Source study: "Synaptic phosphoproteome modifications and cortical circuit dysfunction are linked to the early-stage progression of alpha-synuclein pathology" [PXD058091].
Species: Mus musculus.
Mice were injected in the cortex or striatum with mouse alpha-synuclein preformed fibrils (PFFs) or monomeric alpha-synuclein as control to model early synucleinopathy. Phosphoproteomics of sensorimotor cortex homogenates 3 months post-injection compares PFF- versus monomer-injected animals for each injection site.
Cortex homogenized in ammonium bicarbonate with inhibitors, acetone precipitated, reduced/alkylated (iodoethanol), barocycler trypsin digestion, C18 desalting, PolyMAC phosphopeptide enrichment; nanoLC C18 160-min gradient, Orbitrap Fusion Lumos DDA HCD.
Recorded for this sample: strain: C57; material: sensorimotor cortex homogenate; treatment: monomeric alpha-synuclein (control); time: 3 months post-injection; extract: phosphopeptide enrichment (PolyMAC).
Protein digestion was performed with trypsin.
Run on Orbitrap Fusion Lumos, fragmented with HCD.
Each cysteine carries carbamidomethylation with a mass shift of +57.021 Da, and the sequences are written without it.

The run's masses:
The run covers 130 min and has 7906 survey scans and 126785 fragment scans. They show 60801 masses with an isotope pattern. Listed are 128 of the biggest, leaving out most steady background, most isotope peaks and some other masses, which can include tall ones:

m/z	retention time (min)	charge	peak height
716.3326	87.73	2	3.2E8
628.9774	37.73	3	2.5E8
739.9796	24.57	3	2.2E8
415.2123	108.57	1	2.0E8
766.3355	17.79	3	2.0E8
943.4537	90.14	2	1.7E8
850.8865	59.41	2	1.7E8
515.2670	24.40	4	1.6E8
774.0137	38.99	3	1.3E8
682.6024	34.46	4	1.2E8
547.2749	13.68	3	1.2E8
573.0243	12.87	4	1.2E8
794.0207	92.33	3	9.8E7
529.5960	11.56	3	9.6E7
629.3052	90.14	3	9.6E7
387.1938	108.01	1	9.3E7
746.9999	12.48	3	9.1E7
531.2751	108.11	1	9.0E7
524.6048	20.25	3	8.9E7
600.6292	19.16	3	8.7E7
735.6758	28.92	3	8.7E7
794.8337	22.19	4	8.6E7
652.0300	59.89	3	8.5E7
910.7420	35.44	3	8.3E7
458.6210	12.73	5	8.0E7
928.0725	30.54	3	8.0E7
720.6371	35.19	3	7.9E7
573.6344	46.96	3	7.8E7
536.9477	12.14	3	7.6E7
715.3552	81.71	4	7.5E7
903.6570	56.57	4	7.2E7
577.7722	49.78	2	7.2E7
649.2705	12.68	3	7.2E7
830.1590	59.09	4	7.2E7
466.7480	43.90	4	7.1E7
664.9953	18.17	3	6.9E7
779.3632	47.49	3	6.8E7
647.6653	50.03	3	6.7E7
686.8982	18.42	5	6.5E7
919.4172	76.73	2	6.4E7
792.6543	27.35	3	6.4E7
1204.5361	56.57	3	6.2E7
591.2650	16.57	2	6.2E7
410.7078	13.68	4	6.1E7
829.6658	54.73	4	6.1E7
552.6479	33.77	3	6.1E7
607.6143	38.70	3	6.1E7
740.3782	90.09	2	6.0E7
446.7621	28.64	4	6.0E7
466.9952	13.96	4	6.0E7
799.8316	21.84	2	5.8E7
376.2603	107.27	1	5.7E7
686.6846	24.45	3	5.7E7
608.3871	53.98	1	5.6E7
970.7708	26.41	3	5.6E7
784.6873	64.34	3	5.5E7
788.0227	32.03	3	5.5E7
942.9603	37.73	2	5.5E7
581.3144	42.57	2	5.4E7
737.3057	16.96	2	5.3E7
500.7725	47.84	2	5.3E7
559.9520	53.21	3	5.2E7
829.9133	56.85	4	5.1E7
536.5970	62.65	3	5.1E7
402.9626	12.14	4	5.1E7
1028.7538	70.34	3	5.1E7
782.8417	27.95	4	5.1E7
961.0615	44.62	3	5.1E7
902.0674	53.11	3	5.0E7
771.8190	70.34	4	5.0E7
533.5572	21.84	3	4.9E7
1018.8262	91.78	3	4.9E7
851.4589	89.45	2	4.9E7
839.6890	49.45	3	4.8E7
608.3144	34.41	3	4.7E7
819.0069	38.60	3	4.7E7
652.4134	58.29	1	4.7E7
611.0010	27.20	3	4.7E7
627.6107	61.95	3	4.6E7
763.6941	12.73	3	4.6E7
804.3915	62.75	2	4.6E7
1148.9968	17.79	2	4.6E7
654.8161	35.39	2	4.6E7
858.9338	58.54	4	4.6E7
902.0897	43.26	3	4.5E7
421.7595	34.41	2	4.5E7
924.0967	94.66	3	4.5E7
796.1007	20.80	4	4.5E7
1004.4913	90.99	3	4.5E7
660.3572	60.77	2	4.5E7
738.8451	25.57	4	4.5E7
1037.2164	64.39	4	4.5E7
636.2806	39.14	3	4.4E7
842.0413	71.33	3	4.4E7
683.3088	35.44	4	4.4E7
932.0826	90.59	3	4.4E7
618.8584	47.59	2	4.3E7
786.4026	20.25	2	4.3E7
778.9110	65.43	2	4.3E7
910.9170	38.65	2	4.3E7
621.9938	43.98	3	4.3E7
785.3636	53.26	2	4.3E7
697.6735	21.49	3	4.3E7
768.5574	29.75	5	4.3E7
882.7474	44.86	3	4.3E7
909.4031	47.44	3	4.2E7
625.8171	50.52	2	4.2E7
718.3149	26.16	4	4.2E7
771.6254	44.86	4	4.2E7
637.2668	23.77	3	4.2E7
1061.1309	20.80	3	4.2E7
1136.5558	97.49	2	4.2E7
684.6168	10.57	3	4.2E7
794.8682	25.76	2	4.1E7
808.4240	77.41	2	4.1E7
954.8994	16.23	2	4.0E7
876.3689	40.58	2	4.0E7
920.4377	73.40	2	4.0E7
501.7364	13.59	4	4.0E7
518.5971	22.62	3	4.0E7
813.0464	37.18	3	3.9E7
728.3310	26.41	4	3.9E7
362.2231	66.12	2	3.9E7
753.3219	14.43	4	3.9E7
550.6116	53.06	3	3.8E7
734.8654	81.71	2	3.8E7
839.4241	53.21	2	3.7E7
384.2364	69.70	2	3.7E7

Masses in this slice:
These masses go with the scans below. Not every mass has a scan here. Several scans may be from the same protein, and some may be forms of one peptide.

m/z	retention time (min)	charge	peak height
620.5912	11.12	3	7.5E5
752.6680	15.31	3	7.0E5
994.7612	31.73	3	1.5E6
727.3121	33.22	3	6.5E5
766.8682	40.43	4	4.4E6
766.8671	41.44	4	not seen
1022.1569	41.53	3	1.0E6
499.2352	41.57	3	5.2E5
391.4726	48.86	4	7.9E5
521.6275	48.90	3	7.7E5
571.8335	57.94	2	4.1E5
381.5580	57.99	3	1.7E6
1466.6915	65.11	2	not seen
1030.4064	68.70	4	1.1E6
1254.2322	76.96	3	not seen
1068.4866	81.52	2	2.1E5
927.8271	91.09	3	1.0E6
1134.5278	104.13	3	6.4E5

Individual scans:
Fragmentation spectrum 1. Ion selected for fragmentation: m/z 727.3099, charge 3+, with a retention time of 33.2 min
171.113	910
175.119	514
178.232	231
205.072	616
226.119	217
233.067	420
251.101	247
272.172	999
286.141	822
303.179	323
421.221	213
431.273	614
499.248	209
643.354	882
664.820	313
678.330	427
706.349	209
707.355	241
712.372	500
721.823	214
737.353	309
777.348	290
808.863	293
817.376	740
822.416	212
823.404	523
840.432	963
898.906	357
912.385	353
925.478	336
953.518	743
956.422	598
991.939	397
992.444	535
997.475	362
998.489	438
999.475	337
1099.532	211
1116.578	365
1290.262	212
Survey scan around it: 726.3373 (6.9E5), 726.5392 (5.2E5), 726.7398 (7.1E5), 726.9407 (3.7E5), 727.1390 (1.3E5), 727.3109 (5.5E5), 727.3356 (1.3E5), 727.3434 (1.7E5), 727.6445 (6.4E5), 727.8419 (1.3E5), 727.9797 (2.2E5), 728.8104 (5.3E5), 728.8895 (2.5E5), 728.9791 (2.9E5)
Matched peaks: 175.119 -> y1, 303.179 -> y2, 431.273 -> y3, 643.354 -> y5, 721.823 -> y11(2+), 171.113 -> b2, 286.141 -> b3, 712.372 -> y6-H3PO4, 840.432 -> y7-H3PO4, 953.518 -> y8-H3PO4, 1116.578 -> y9-H3PO4, 737.353 -> y12-H3PO4(2+), 777.348 -> y12-H2O(2+), 817.376 -> y13-H3PO4(2+), 898.906 -> y14-H3PO4(2+), 956.422 -> y15-H3PO4(2+), 991.939 -> y16-H3PO4(2+), 992.444 -> y16-H3PO4(2+)+i
Possible sequences:
- VADYCENNYIQS[Phospho]PDKQR [very high, 99%]
From: Abl interactor 2 (Abi2, P62484)

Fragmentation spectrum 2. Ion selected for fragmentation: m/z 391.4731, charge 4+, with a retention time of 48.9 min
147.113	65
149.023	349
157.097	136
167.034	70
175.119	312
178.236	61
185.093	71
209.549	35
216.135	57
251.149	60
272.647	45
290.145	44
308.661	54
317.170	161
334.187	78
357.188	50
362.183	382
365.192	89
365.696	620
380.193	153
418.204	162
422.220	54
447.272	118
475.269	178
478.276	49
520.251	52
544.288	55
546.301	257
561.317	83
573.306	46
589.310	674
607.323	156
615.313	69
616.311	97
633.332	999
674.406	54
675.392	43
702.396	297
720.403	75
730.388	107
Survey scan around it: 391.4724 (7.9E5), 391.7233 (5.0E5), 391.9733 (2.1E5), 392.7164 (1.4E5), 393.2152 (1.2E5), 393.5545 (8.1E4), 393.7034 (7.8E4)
Matched peaks: 175.119 -> y1, 290.145 -> y2, 418.204 -> y3, 546.301 -> y4, 633.332 -> y5, 317.170 -> y5(2+), 730.388 -> y6, 365.696 -> y6(2+), 380.193 -> b3, 607.323 -> b5, 720.403 -> b6, 615.313 -> y5-H2O, 616.311 -> y5-NH3, 308.661 -> y5-NH3(2+), 357.188 -> y6-NH3(2+), 362.183 -> b3-H2O, 475.269 -> b4-H2O, 589.310 -> b5-H2O, 702.396 -> b6-H2O, 157.097 -> internal PS-CO, 185.093 -> internal PS, 216.135 -> internal SK, 251.149 -> internal LH, 365.192 -> internal HIN, 478.276 -> internal LHIN
Possible sequences:
- ELHINLIPSKQDR [very high, 99%]
From: Heat shock protein HSP 90-alpha (Hsp90aa1, P07901)

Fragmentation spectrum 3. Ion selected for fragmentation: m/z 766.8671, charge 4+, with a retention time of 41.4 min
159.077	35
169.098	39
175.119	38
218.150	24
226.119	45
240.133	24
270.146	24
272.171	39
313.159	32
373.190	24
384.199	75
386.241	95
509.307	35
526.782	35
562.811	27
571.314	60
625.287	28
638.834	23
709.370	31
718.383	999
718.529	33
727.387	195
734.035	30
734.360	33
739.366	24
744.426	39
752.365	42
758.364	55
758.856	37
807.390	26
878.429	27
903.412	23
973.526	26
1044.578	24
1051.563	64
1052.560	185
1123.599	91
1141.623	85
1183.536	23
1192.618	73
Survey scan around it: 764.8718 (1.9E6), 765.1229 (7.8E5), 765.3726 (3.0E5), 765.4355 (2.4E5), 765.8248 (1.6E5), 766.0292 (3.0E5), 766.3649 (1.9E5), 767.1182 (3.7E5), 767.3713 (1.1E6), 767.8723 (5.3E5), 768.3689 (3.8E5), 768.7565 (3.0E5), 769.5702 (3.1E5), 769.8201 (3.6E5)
Matched peaks: 218.150 -> y2, 386.241 -> y4, 744.426 -> y8, 973.526 -> y10, 1044.578 -> y11, 1141.623 -> y12, 571.314 -> y12(2+), 159.077 -> b2, 240.133 -> internal PAA, 270.146 -> internal ATP
Possible sequences:
- SATPATDGRAT[Phospho]PATEESTVPATQSSALPAAK [very low, 20%]
- SAT[Phospho]PATDGRATPATEESTVPATQSSALPAAK [very low, 20%]
- SATPATDGRATPATEES[Phospho]TVPATQSSALPAAK [very low, 5%]
From: CaM kinase-like vesicle-associated protein (Camkv, Q3UHL1), if the peptide is right

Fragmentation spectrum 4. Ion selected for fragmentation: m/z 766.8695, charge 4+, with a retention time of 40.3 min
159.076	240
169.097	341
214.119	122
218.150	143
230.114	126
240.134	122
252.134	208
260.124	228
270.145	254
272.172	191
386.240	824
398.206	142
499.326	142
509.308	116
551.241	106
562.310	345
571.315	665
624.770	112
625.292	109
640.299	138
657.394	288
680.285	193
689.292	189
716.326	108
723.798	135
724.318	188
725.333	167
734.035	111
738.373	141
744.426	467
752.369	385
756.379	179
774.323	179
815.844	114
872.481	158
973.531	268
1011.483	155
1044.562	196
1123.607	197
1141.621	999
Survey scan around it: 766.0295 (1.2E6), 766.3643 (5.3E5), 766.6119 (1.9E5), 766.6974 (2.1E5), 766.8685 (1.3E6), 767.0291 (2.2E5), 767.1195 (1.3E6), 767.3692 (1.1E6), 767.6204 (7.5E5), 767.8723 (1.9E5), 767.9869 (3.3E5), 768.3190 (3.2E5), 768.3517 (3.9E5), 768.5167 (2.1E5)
Matched peaks: 218.150 -> y2, 386.240 -> y4, 499.326 -> y5, 657.394 -> y7, 744.426 -> y8, 872.481 -> y9, 973.531 -> y10, 1044.562 -> y11, 1141.621 -> y12, 571.315 -> y12(2+), 159.076 -> b2, 260.124 -> b3, 1123.607 -> y12-H2O, 562.310 -> y12-H2O(2+), 1011.483 -> b11-H3PO4, 169.097 -> internal PA, 230.114 -> internal TQ, 240.134 -> internal PAA, 252.134 -> internal ATP-H2O, 270.145 -> internal ATP, 398.206 -> internal PATQ
Possible sequences:
- SATPATDGRAT[Phospho]PATEESTVPATQSSALPAAK [low, 60%]
- SATPAT[Phospho]DGRATPATEESTVPATQSSALPAAK [very low, 15%]
- SATPATDGRATPATEES[Phospho]TVPATQSSALPAAK [very low, 5%]
From: CaM kinase-like vesicle-associated protein (Camkv, Q3UHL1), if the peptide is right

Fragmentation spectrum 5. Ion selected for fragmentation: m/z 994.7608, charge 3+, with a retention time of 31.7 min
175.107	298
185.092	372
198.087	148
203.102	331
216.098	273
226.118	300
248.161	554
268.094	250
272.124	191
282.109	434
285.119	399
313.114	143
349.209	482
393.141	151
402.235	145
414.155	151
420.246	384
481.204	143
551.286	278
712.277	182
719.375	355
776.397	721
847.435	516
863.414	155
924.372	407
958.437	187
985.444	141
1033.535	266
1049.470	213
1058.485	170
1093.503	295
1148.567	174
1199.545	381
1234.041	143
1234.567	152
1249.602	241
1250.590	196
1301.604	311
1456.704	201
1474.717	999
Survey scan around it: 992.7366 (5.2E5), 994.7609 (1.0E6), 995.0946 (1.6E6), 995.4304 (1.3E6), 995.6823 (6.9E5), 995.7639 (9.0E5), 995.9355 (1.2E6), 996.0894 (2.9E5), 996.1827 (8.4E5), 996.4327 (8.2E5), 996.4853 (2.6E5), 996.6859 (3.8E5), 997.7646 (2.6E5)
Matched peaks: 248.161 -> y2, 349.209 -> y3, 175.107 -> y3(2+), 420.246 -> y4, 551.286 -> y5, 719.375 -> y7, 776.397 -> y8, 847.435 -> y9, 1033.535 -> y11, 1148.567 -> y12, 1249.602 -> y13, 1474.717 -> y15, 958.437 -> y19(2+), 1093.503 -> y22(2+), 1199.545 -> y24(2+), 203.102 -> b2, 402.235 -> y4-H2O, 1456.704 -> y15-H2O, 985.444 -> y20-NH3(2+), 1049.470 -> y21-NH3(2+), 185.092 -> b2-H2O, 272.124 -> b3-H2O, 198.087 -> internal SQ-H2O, 216.098 -> internal SQ, 226.118 -> internal PQ
Possible sequences:
- TTSQS[Phospho]PDAQASCGHPQTDSVAGPAMATTK [high, 85%]
- TTS[Phospho]QSPDAQASCGHPQTDSVAGPAMATTK [very low, 10%]
From: Diacylglycerol kinase eta (Dgkh, D3YXJ0)

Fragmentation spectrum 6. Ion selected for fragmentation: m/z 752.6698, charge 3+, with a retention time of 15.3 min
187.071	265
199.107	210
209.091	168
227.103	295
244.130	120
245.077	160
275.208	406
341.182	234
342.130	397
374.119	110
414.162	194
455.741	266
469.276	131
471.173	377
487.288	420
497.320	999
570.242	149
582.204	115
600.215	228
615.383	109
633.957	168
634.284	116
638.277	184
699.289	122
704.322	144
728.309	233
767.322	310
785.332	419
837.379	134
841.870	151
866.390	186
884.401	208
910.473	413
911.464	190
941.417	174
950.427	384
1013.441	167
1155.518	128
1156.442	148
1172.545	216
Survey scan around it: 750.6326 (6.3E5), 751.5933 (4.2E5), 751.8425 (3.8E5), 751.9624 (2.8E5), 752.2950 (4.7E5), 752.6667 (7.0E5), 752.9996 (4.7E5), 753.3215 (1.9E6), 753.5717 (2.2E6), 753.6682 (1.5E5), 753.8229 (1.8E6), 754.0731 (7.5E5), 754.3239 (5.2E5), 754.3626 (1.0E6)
Matched peaks: 1172.545 -> y9, 1155.518 -> y9-NH3
Possible sequences:
- SRCVYCQERFNHEENAR picked at isotope +1 [low, 60%]
From: Sprouty-related, EVH1 domain-containing protein 1 (Spred1, Q924S8), if the peptide is right

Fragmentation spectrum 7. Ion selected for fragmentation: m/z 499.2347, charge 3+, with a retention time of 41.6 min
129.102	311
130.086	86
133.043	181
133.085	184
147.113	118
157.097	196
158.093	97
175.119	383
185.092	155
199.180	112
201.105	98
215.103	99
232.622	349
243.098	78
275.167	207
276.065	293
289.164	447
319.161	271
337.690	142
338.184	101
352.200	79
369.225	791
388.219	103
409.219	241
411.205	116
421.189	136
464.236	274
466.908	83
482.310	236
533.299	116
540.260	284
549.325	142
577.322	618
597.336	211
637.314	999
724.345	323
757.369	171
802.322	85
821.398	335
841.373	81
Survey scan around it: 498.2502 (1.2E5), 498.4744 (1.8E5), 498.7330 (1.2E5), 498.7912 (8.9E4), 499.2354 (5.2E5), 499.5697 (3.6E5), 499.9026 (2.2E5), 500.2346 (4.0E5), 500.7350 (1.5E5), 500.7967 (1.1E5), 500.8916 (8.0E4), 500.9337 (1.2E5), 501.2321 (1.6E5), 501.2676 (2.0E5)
Matched peaks: 175.119 -> y1, 409.219 -> y3, 540.260 -> y4, 637.314 -> y5, 319.161 -> y5(2+), 724.345 -> y6, 821.398 -> y7, 411.205 -> y7(2+), 158.093 -> y1-NH3, 464.236 -> b4-H3PO4, 232.622 -> b4-H3PO4(2+), 577.322 -> b5-H3PO4, 289.164 -> b5-H3PO4(2+), 337.690 -> b6-H3PO4(2+), 841.373 -> b7-H2O, 421.189 -> b7-H2O(2+), 157.097 -> internal PS-CO, 185.092 -> internal PS
Possible sequences:
- HRTS[Phospho]LPSPMFSR [moderate, 75%]
- HRT[Phospho]SLPSPMFSR [very low, 20%]
From: Oxysterol-binding protein-related protein 1 (Osbpl1a, Q91XL9)

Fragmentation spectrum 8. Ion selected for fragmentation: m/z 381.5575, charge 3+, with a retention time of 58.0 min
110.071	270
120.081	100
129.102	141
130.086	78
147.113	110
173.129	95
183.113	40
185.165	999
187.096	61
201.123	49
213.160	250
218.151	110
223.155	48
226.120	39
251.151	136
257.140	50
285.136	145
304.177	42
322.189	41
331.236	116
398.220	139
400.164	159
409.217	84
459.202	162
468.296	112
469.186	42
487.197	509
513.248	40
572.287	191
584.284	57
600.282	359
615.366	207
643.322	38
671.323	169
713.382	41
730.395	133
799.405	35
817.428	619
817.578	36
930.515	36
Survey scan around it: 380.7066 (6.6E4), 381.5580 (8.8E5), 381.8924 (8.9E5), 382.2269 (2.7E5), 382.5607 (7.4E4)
Matched peaks: 147.113 -> y1, 218.151 -> y2, 331.236 -> y3, 468.296 -> y4, 615.366 -> y5, 730.395 -> y6, 817.428 -> y7, 409.217 -> y7(2+), 930.515 -> y8, 213.160 -> b2, 129.102 -> y1-H2O, 130.086 -> y1-NH3, 201.123 -> y2-NH3, 799.405 -> y7-H2O, 185.165 -> a2, 223.155 -> internal HL-CO, 251.151 -> internal HL, 257.140 -> internal FH-CO, 285.136 -> internal FH, 322.189 -> internal HLA, 398.220 -> internal FHL, 400.164 -> internal DFH, 487.197 -> internal SDFH, 513.248 -> internal DFHL, 110.071 -> immonium H, 120.081 -> immonium F
Possible sequences:
- IVISDFHLAK [very high, 99%]
From: CaM kinase-like vesicle-associated protein (Camkv, Q3UHL1)

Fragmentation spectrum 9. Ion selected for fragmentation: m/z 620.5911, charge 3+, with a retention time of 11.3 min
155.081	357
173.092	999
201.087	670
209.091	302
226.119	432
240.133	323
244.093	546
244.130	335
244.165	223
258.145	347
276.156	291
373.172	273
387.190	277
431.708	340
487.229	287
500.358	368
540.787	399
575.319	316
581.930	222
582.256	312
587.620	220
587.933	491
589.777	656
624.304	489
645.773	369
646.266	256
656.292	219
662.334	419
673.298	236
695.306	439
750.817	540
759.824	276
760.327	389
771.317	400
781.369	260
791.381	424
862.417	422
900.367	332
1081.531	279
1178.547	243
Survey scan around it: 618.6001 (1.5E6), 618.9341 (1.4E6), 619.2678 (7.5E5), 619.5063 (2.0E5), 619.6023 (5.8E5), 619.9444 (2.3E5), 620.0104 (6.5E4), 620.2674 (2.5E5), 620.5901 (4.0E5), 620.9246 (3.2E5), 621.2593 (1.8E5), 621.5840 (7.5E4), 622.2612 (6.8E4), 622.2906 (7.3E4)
Matched peaks: 276.156 -> y2, 662.334 -> y5, 791.381 -> y6, 862.417 -> y7, 431.708 -> y7(2+), 244.130 -> b2, 373.172 -> b3, 258.145 -> y2-H2O, 387.190 -> y3-H2O, 487.229 -> y8-H2O(2+), 645.773 -> y11-H3PO4(2+), 695.306 -> y12-H3PO4(2+), 759.824 -> y13-H3PO4(2+), 226.119 -> b2-H2O, 656.292 -> b6-H3PO4, 771.317 -> b7-H3PO4, 900.367 -> b8-H3PO4, 587.933 -> precursor-H3PO4(3+), 173.092 -> internal EA-CO, 201.087 -> internal EA, 760.327 -> y13-H3PO4(2+)+i
Possible sequences:
- DKEVS[Phospho]DDEAEEKEEK [high, 90%]
From: Heat shock protein HSP 90-alpha (Hsp90aa1, P07901)

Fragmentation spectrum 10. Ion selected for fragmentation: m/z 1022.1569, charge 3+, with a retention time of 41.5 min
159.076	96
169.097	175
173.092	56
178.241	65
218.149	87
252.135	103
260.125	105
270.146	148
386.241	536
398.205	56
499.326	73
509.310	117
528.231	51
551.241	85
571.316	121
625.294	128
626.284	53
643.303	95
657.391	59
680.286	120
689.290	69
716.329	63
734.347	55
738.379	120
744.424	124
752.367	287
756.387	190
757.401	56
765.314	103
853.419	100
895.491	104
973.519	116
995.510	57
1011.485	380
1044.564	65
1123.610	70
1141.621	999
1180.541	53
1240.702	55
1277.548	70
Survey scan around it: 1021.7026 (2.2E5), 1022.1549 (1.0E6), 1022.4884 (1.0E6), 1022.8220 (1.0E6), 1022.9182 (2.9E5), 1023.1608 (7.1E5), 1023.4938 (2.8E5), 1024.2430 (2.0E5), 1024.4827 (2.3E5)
Matched peaks: 218.149 -> y2, 386.241 -> y4, 499.326 -> y5, 657.391 -> y7, 744.424 -> y8, 973.519 -> y10, 1044.564 -> y11, 1141.621 -> y12, 571.316 -> y12(2+), 1240.702 -> y13, 159.076 -> b2, 260.125 -> b3, 1277.548 -> b13, 1123.610 -> y12-H2O, 626.284 -> b7-H2O, 1011.485 -> b11-H3PO4, 169.097 -> internal PA, 173.092 -> internal AT, 252.135 -> internal ATP-H2O, 270.146 -> internal ATP, 398.205 -> internal PATQ, 528.231 -> internal PATEE
Possible sequences:
- SATPATDGRAT[Phospho]PATEESTVPATQSSALPAAK [low, 55%]
- SATPAT[Phospho]DGRATPATEESTVPATQSSALPAAK [very low, 20%]
- SAT[Phospho]PATDGRATPATEESTVPATQSSALPAAK [very low, 10%]
From: CaM kinase-like vesicle-associated protein (Camkv, Q3UHL1)

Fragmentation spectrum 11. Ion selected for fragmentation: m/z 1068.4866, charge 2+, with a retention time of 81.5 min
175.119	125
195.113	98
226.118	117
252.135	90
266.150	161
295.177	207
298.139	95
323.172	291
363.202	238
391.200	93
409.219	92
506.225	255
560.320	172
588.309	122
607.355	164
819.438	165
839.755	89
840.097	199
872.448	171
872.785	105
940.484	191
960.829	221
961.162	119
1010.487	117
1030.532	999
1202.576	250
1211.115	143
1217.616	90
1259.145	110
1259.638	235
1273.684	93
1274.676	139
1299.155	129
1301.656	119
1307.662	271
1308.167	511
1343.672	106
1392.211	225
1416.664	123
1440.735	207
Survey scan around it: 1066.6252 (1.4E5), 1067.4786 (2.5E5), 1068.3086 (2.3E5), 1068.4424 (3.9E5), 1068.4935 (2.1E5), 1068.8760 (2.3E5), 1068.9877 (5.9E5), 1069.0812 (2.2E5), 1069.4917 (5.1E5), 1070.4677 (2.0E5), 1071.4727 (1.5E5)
Matched peaks: 175.119 -> y1, 409.219 -> y3, 607.355 -> y5, 819.438 -> y7, 1030.532 -> y9, 1202.576 -> y11, 1301.656 -> y12, 1416.664 -> y13, 226.118 -> b2
Possible sequences:
- QPS[Phospho]LDVDVGDPNPDVVSFR [very high, 99%]
From: Dual specificity calcium/calmodulin-dependent 3',5'-cyclic nucleotide phosphodiesterase 1B (Pde1b, Q01065)

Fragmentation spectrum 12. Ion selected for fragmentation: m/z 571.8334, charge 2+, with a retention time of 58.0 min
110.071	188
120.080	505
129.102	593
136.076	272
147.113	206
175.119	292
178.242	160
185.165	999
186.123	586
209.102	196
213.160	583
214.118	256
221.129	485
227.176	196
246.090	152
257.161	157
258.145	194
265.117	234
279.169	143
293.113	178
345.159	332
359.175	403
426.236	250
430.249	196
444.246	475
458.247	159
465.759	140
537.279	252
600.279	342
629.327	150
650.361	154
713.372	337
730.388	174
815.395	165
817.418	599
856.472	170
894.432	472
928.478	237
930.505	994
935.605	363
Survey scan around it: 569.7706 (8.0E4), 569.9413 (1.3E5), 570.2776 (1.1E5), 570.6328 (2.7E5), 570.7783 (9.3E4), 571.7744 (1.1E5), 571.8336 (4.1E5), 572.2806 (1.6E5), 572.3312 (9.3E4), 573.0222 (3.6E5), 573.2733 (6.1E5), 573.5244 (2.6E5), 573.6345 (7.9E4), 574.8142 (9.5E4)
Same neutral mass as scan 8, in a different charge state and at about the same time. The peaks in common include that scan's b2, y1, y6, y7 and y8.
Matched peaks: 147.113 -> y1, 730.388 -> y6, 817.418 -> y7, 930.505 -> y8, 465.759 -> y8(2+), 213.160 -> b2, 129.102 -> y1-H2O, 185.165 -> a2, 110.071 -> immonium H, 120.080 -> immonium F
Possible sequences:
- IVISDFHLAK [high, 90%]
From: CaM kinase-like vesicle-associated protein (Camkv, Q3UHL1)

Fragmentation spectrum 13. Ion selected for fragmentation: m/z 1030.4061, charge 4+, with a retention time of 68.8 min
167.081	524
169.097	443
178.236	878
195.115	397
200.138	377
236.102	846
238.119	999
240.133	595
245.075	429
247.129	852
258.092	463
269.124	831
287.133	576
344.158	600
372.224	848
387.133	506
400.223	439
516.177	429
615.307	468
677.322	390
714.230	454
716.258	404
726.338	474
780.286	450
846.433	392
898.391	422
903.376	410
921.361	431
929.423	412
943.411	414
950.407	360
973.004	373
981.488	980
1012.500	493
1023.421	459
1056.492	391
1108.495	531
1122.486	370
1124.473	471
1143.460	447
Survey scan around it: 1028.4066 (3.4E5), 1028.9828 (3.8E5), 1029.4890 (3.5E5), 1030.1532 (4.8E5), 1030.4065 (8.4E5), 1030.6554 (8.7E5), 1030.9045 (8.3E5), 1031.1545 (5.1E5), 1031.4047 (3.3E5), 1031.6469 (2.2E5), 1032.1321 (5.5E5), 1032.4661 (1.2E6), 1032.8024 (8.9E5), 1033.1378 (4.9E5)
Matched peaks: 247.129 -> y2, 287.133 -> b4, 400.223 -> b5, 615.307 -> b7, 1023.421 -> y9-H2O, 269.124 -> b4-H2O, 726.338 -> b8-NH3, 372.224 -> a5
Possible sequences:
- AASGITNQMS[Phospho]IDELS[Phospho]PCEEEAPSSPAEDEHNQN[Deamidated]GNLD picked at isotope +1 [very low, 20%]
- AASGITNQMSIDELS[Phospho]PCEEEAPSS[Phospho]PAEDEHNQNGNLD picked at isotope +2 [very low, 5%]
From: Dual specificity calcium/calmodulin-dependent 3',5'-cyclic nucleotide phosphodiesterase 1B (Pde1b, Q01065), if the peptide is right

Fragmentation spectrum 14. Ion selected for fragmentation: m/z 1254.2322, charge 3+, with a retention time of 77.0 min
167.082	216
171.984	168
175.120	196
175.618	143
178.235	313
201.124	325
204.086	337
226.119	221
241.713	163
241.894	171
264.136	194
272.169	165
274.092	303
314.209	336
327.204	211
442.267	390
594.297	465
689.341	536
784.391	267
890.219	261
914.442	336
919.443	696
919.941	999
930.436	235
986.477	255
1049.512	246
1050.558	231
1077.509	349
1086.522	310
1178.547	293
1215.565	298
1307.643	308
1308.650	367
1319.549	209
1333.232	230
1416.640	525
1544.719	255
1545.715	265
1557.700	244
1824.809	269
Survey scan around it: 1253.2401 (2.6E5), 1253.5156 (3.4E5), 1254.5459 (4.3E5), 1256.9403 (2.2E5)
Matched peaks: 175.120 -> y1, 784.391 -> y6, 1086.522 -> y9, 1215.565 -> y10, 1416.640 -> y12, 1544.719 -> y13, 919.443 -> y16(2+), 689.341 -> b6, 914.442 -> b8, 1077.509 -> b9, 1178.547 -> b10, 1824.809 -> b15-H3PO4, 1049.512 -> a9, 919.941 -> y16(2+)+i, 1545.715 -> y13+i
Possible sequences:
- RPYTGNPQYTYNNWS[Phospho]PPVQSNETSNGYFLER picked at isotope +1 [moderate, 80%]
- RPYTGNPQYTY[Phospho]NNWSPPVQSNETSNGYFLER picked at isotope +1 [very low, 5%]
From: Ubiquitin carboxyl-terminal hydrolase 9X (Usp9x, P70398)

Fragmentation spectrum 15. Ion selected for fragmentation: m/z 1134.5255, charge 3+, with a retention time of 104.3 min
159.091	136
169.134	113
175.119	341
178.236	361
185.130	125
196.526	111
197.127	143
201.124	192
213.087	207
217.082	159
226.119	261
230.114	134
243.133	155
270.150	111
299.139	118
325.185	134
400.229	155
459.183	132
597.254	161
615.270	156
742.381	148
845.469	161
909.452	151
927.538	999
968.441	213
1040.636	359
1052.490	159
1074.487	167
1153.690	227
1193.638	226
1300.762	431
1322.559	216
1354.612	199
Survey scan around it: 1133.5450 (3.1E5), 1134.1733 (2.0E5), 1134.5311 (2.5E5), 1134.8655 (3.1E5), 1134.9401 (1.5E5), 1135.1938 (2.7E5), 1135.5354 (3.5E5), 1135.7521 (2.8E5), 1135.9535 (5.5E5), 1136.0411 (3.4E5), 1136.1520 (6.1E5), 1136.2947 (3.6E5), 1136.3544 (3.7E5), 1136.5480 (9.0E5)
Matched peaks: 175.119 -> y1, 927.538 -> y8, 1040.636 -> y9, 1153.690 -> y10, 1300.762 -> y11, 230.114 -> b2, 213.087 -> b2-NH3, 299.139 -> b3-H2O, 169.134 -> internal PV-CO, 197.127 -> internal PV, 217.082 -> internal SE, 159.091 -> immonium W
Possible sequences:
- QTSSSEESDEMPVPDS[Phospho]ESVFIIPGSVLLWR [very low, 10%]
- QTS[Phospho]SSEESDEMPVPDSESVFIIPGSVLLWR [very low, 10%]
- QTSSSEES[Phospho]DEMPVPDSESVFIIPGSVLLWR [very low, 10%]
- QTSSS[Phospho]EESDEMPVPDSESVFIIPGSVLLWR [very low, 10%]
From: Oxysterol-binding protein-related protein 1 (Osbpl1a, Q91XL9), if the peptide is right

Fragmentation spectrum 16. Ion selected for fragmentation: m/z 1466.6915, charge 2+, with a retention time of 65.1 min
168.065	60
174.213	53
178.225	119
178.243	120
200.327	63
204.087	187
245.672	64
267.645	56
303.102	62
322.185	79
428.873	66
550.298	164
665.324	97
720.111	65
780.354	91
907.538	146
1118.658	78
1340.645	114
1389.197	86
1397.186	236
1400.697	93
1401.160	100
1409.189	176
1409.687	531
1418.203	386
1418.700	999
Matched peaks: 322.185 -> y2, 550.298 -> y4, 665.324 -> y5, 780.354 -> y6, 907.538 -> b8
Possible sequences:
- VARPQILEPRPQS[Phospho]PDLCDDDVEFR [low, 60%]
From: Septin-4 (Septin4, P28661), if the peptide is right

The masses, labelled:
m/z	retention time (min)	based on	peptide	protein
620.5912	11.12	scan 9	DKEVS[Phospho]DDEAEEKEEK	Hsp90aa1
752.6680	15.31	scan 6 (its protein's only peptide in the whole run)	SRCVYCQERFNHEENAR picked at isotope +1 (uncertain)	Spred1, if the peptide is right (rests on one peptide)
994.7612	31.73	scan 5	TTSQS[Phospho]PDAQASCGHPQTDSVAGPAMATTK (site uncertain)	Dgkh
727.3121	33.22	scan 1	VADYCENNYIQS[Phospho]PDKQR	Abi2
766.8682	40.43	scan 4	SATPATDGRAT[Phospho]PATEESTVPATQSSALPAAK (uncertain)	Camkv, if the peptide is right
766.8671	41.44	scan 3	SATPATDGRAT[Phospho]PATEESTVPATQSSALPAAK (only a guess)	Camkv, if the peptide is right
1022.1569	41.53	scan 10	SATPATDGRAT[Phospho]PATEESTVPATQSSALPAAK (site uncertain)	Camkv
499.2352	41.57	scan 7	HRTS[Phospho]LPSPMFSR (site uncertain)	Osbpl1a
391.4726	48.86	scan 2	ELHINLIPSKQDR	Hsp90aa1
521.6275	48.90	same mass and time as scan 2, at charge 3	ELHINLIPSKQDR	Hsp90aa1
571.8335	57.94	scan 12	IVISDFHLAK	Camkv
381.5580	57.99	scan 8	IVISDFHLAK	Camkv
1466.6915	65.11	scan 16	VARPQILEPRPQS[Phospho]PDLCDDDVEFR (uncertain)	Septin4, if the peptide is right
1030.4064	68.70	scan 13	AASGITNQMS[Phospho]IDELS[Phospho]PCEEEAPSSPAEDEHNQN[Deamidated]GNLD picked at isotope +1 (only a guess)	Pde1b, if the peptide is right
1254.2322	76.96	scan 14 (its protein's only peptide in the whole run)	RPYTGNPQYTYNNWS[Phospho]PPVQSNETSNGYFLER picked at isotope +1 (site uncertain)	Usp9x (rests on one peptide)
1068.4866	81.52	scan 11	QPS[Phospho]LDVDVGDPNPDVVSFR	Pde1b
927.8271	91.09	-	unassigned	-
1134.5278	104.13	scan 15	QTSSSEESDEMPVPDS[Phospho]ESVFIIPGSVLLWR (only a guess)	Osbpl1a, if the peptide is right

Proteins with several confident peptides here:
- Scans 2 and 9: 2 peptides of Heat shock protein HSP 90-alpha (Hsp90aa1, P07901). These scans cover residues 75-87 and 227-241 of its 733 residues.
- Scans 8, 10 and 12: 2 peptides of CaM kinase-like vesicle-associated protein (Camkv, Q3UHL1). These scans cover residues 162-171 and 436-466 of its 512 residues. Scans 3 and 4 may belong here too.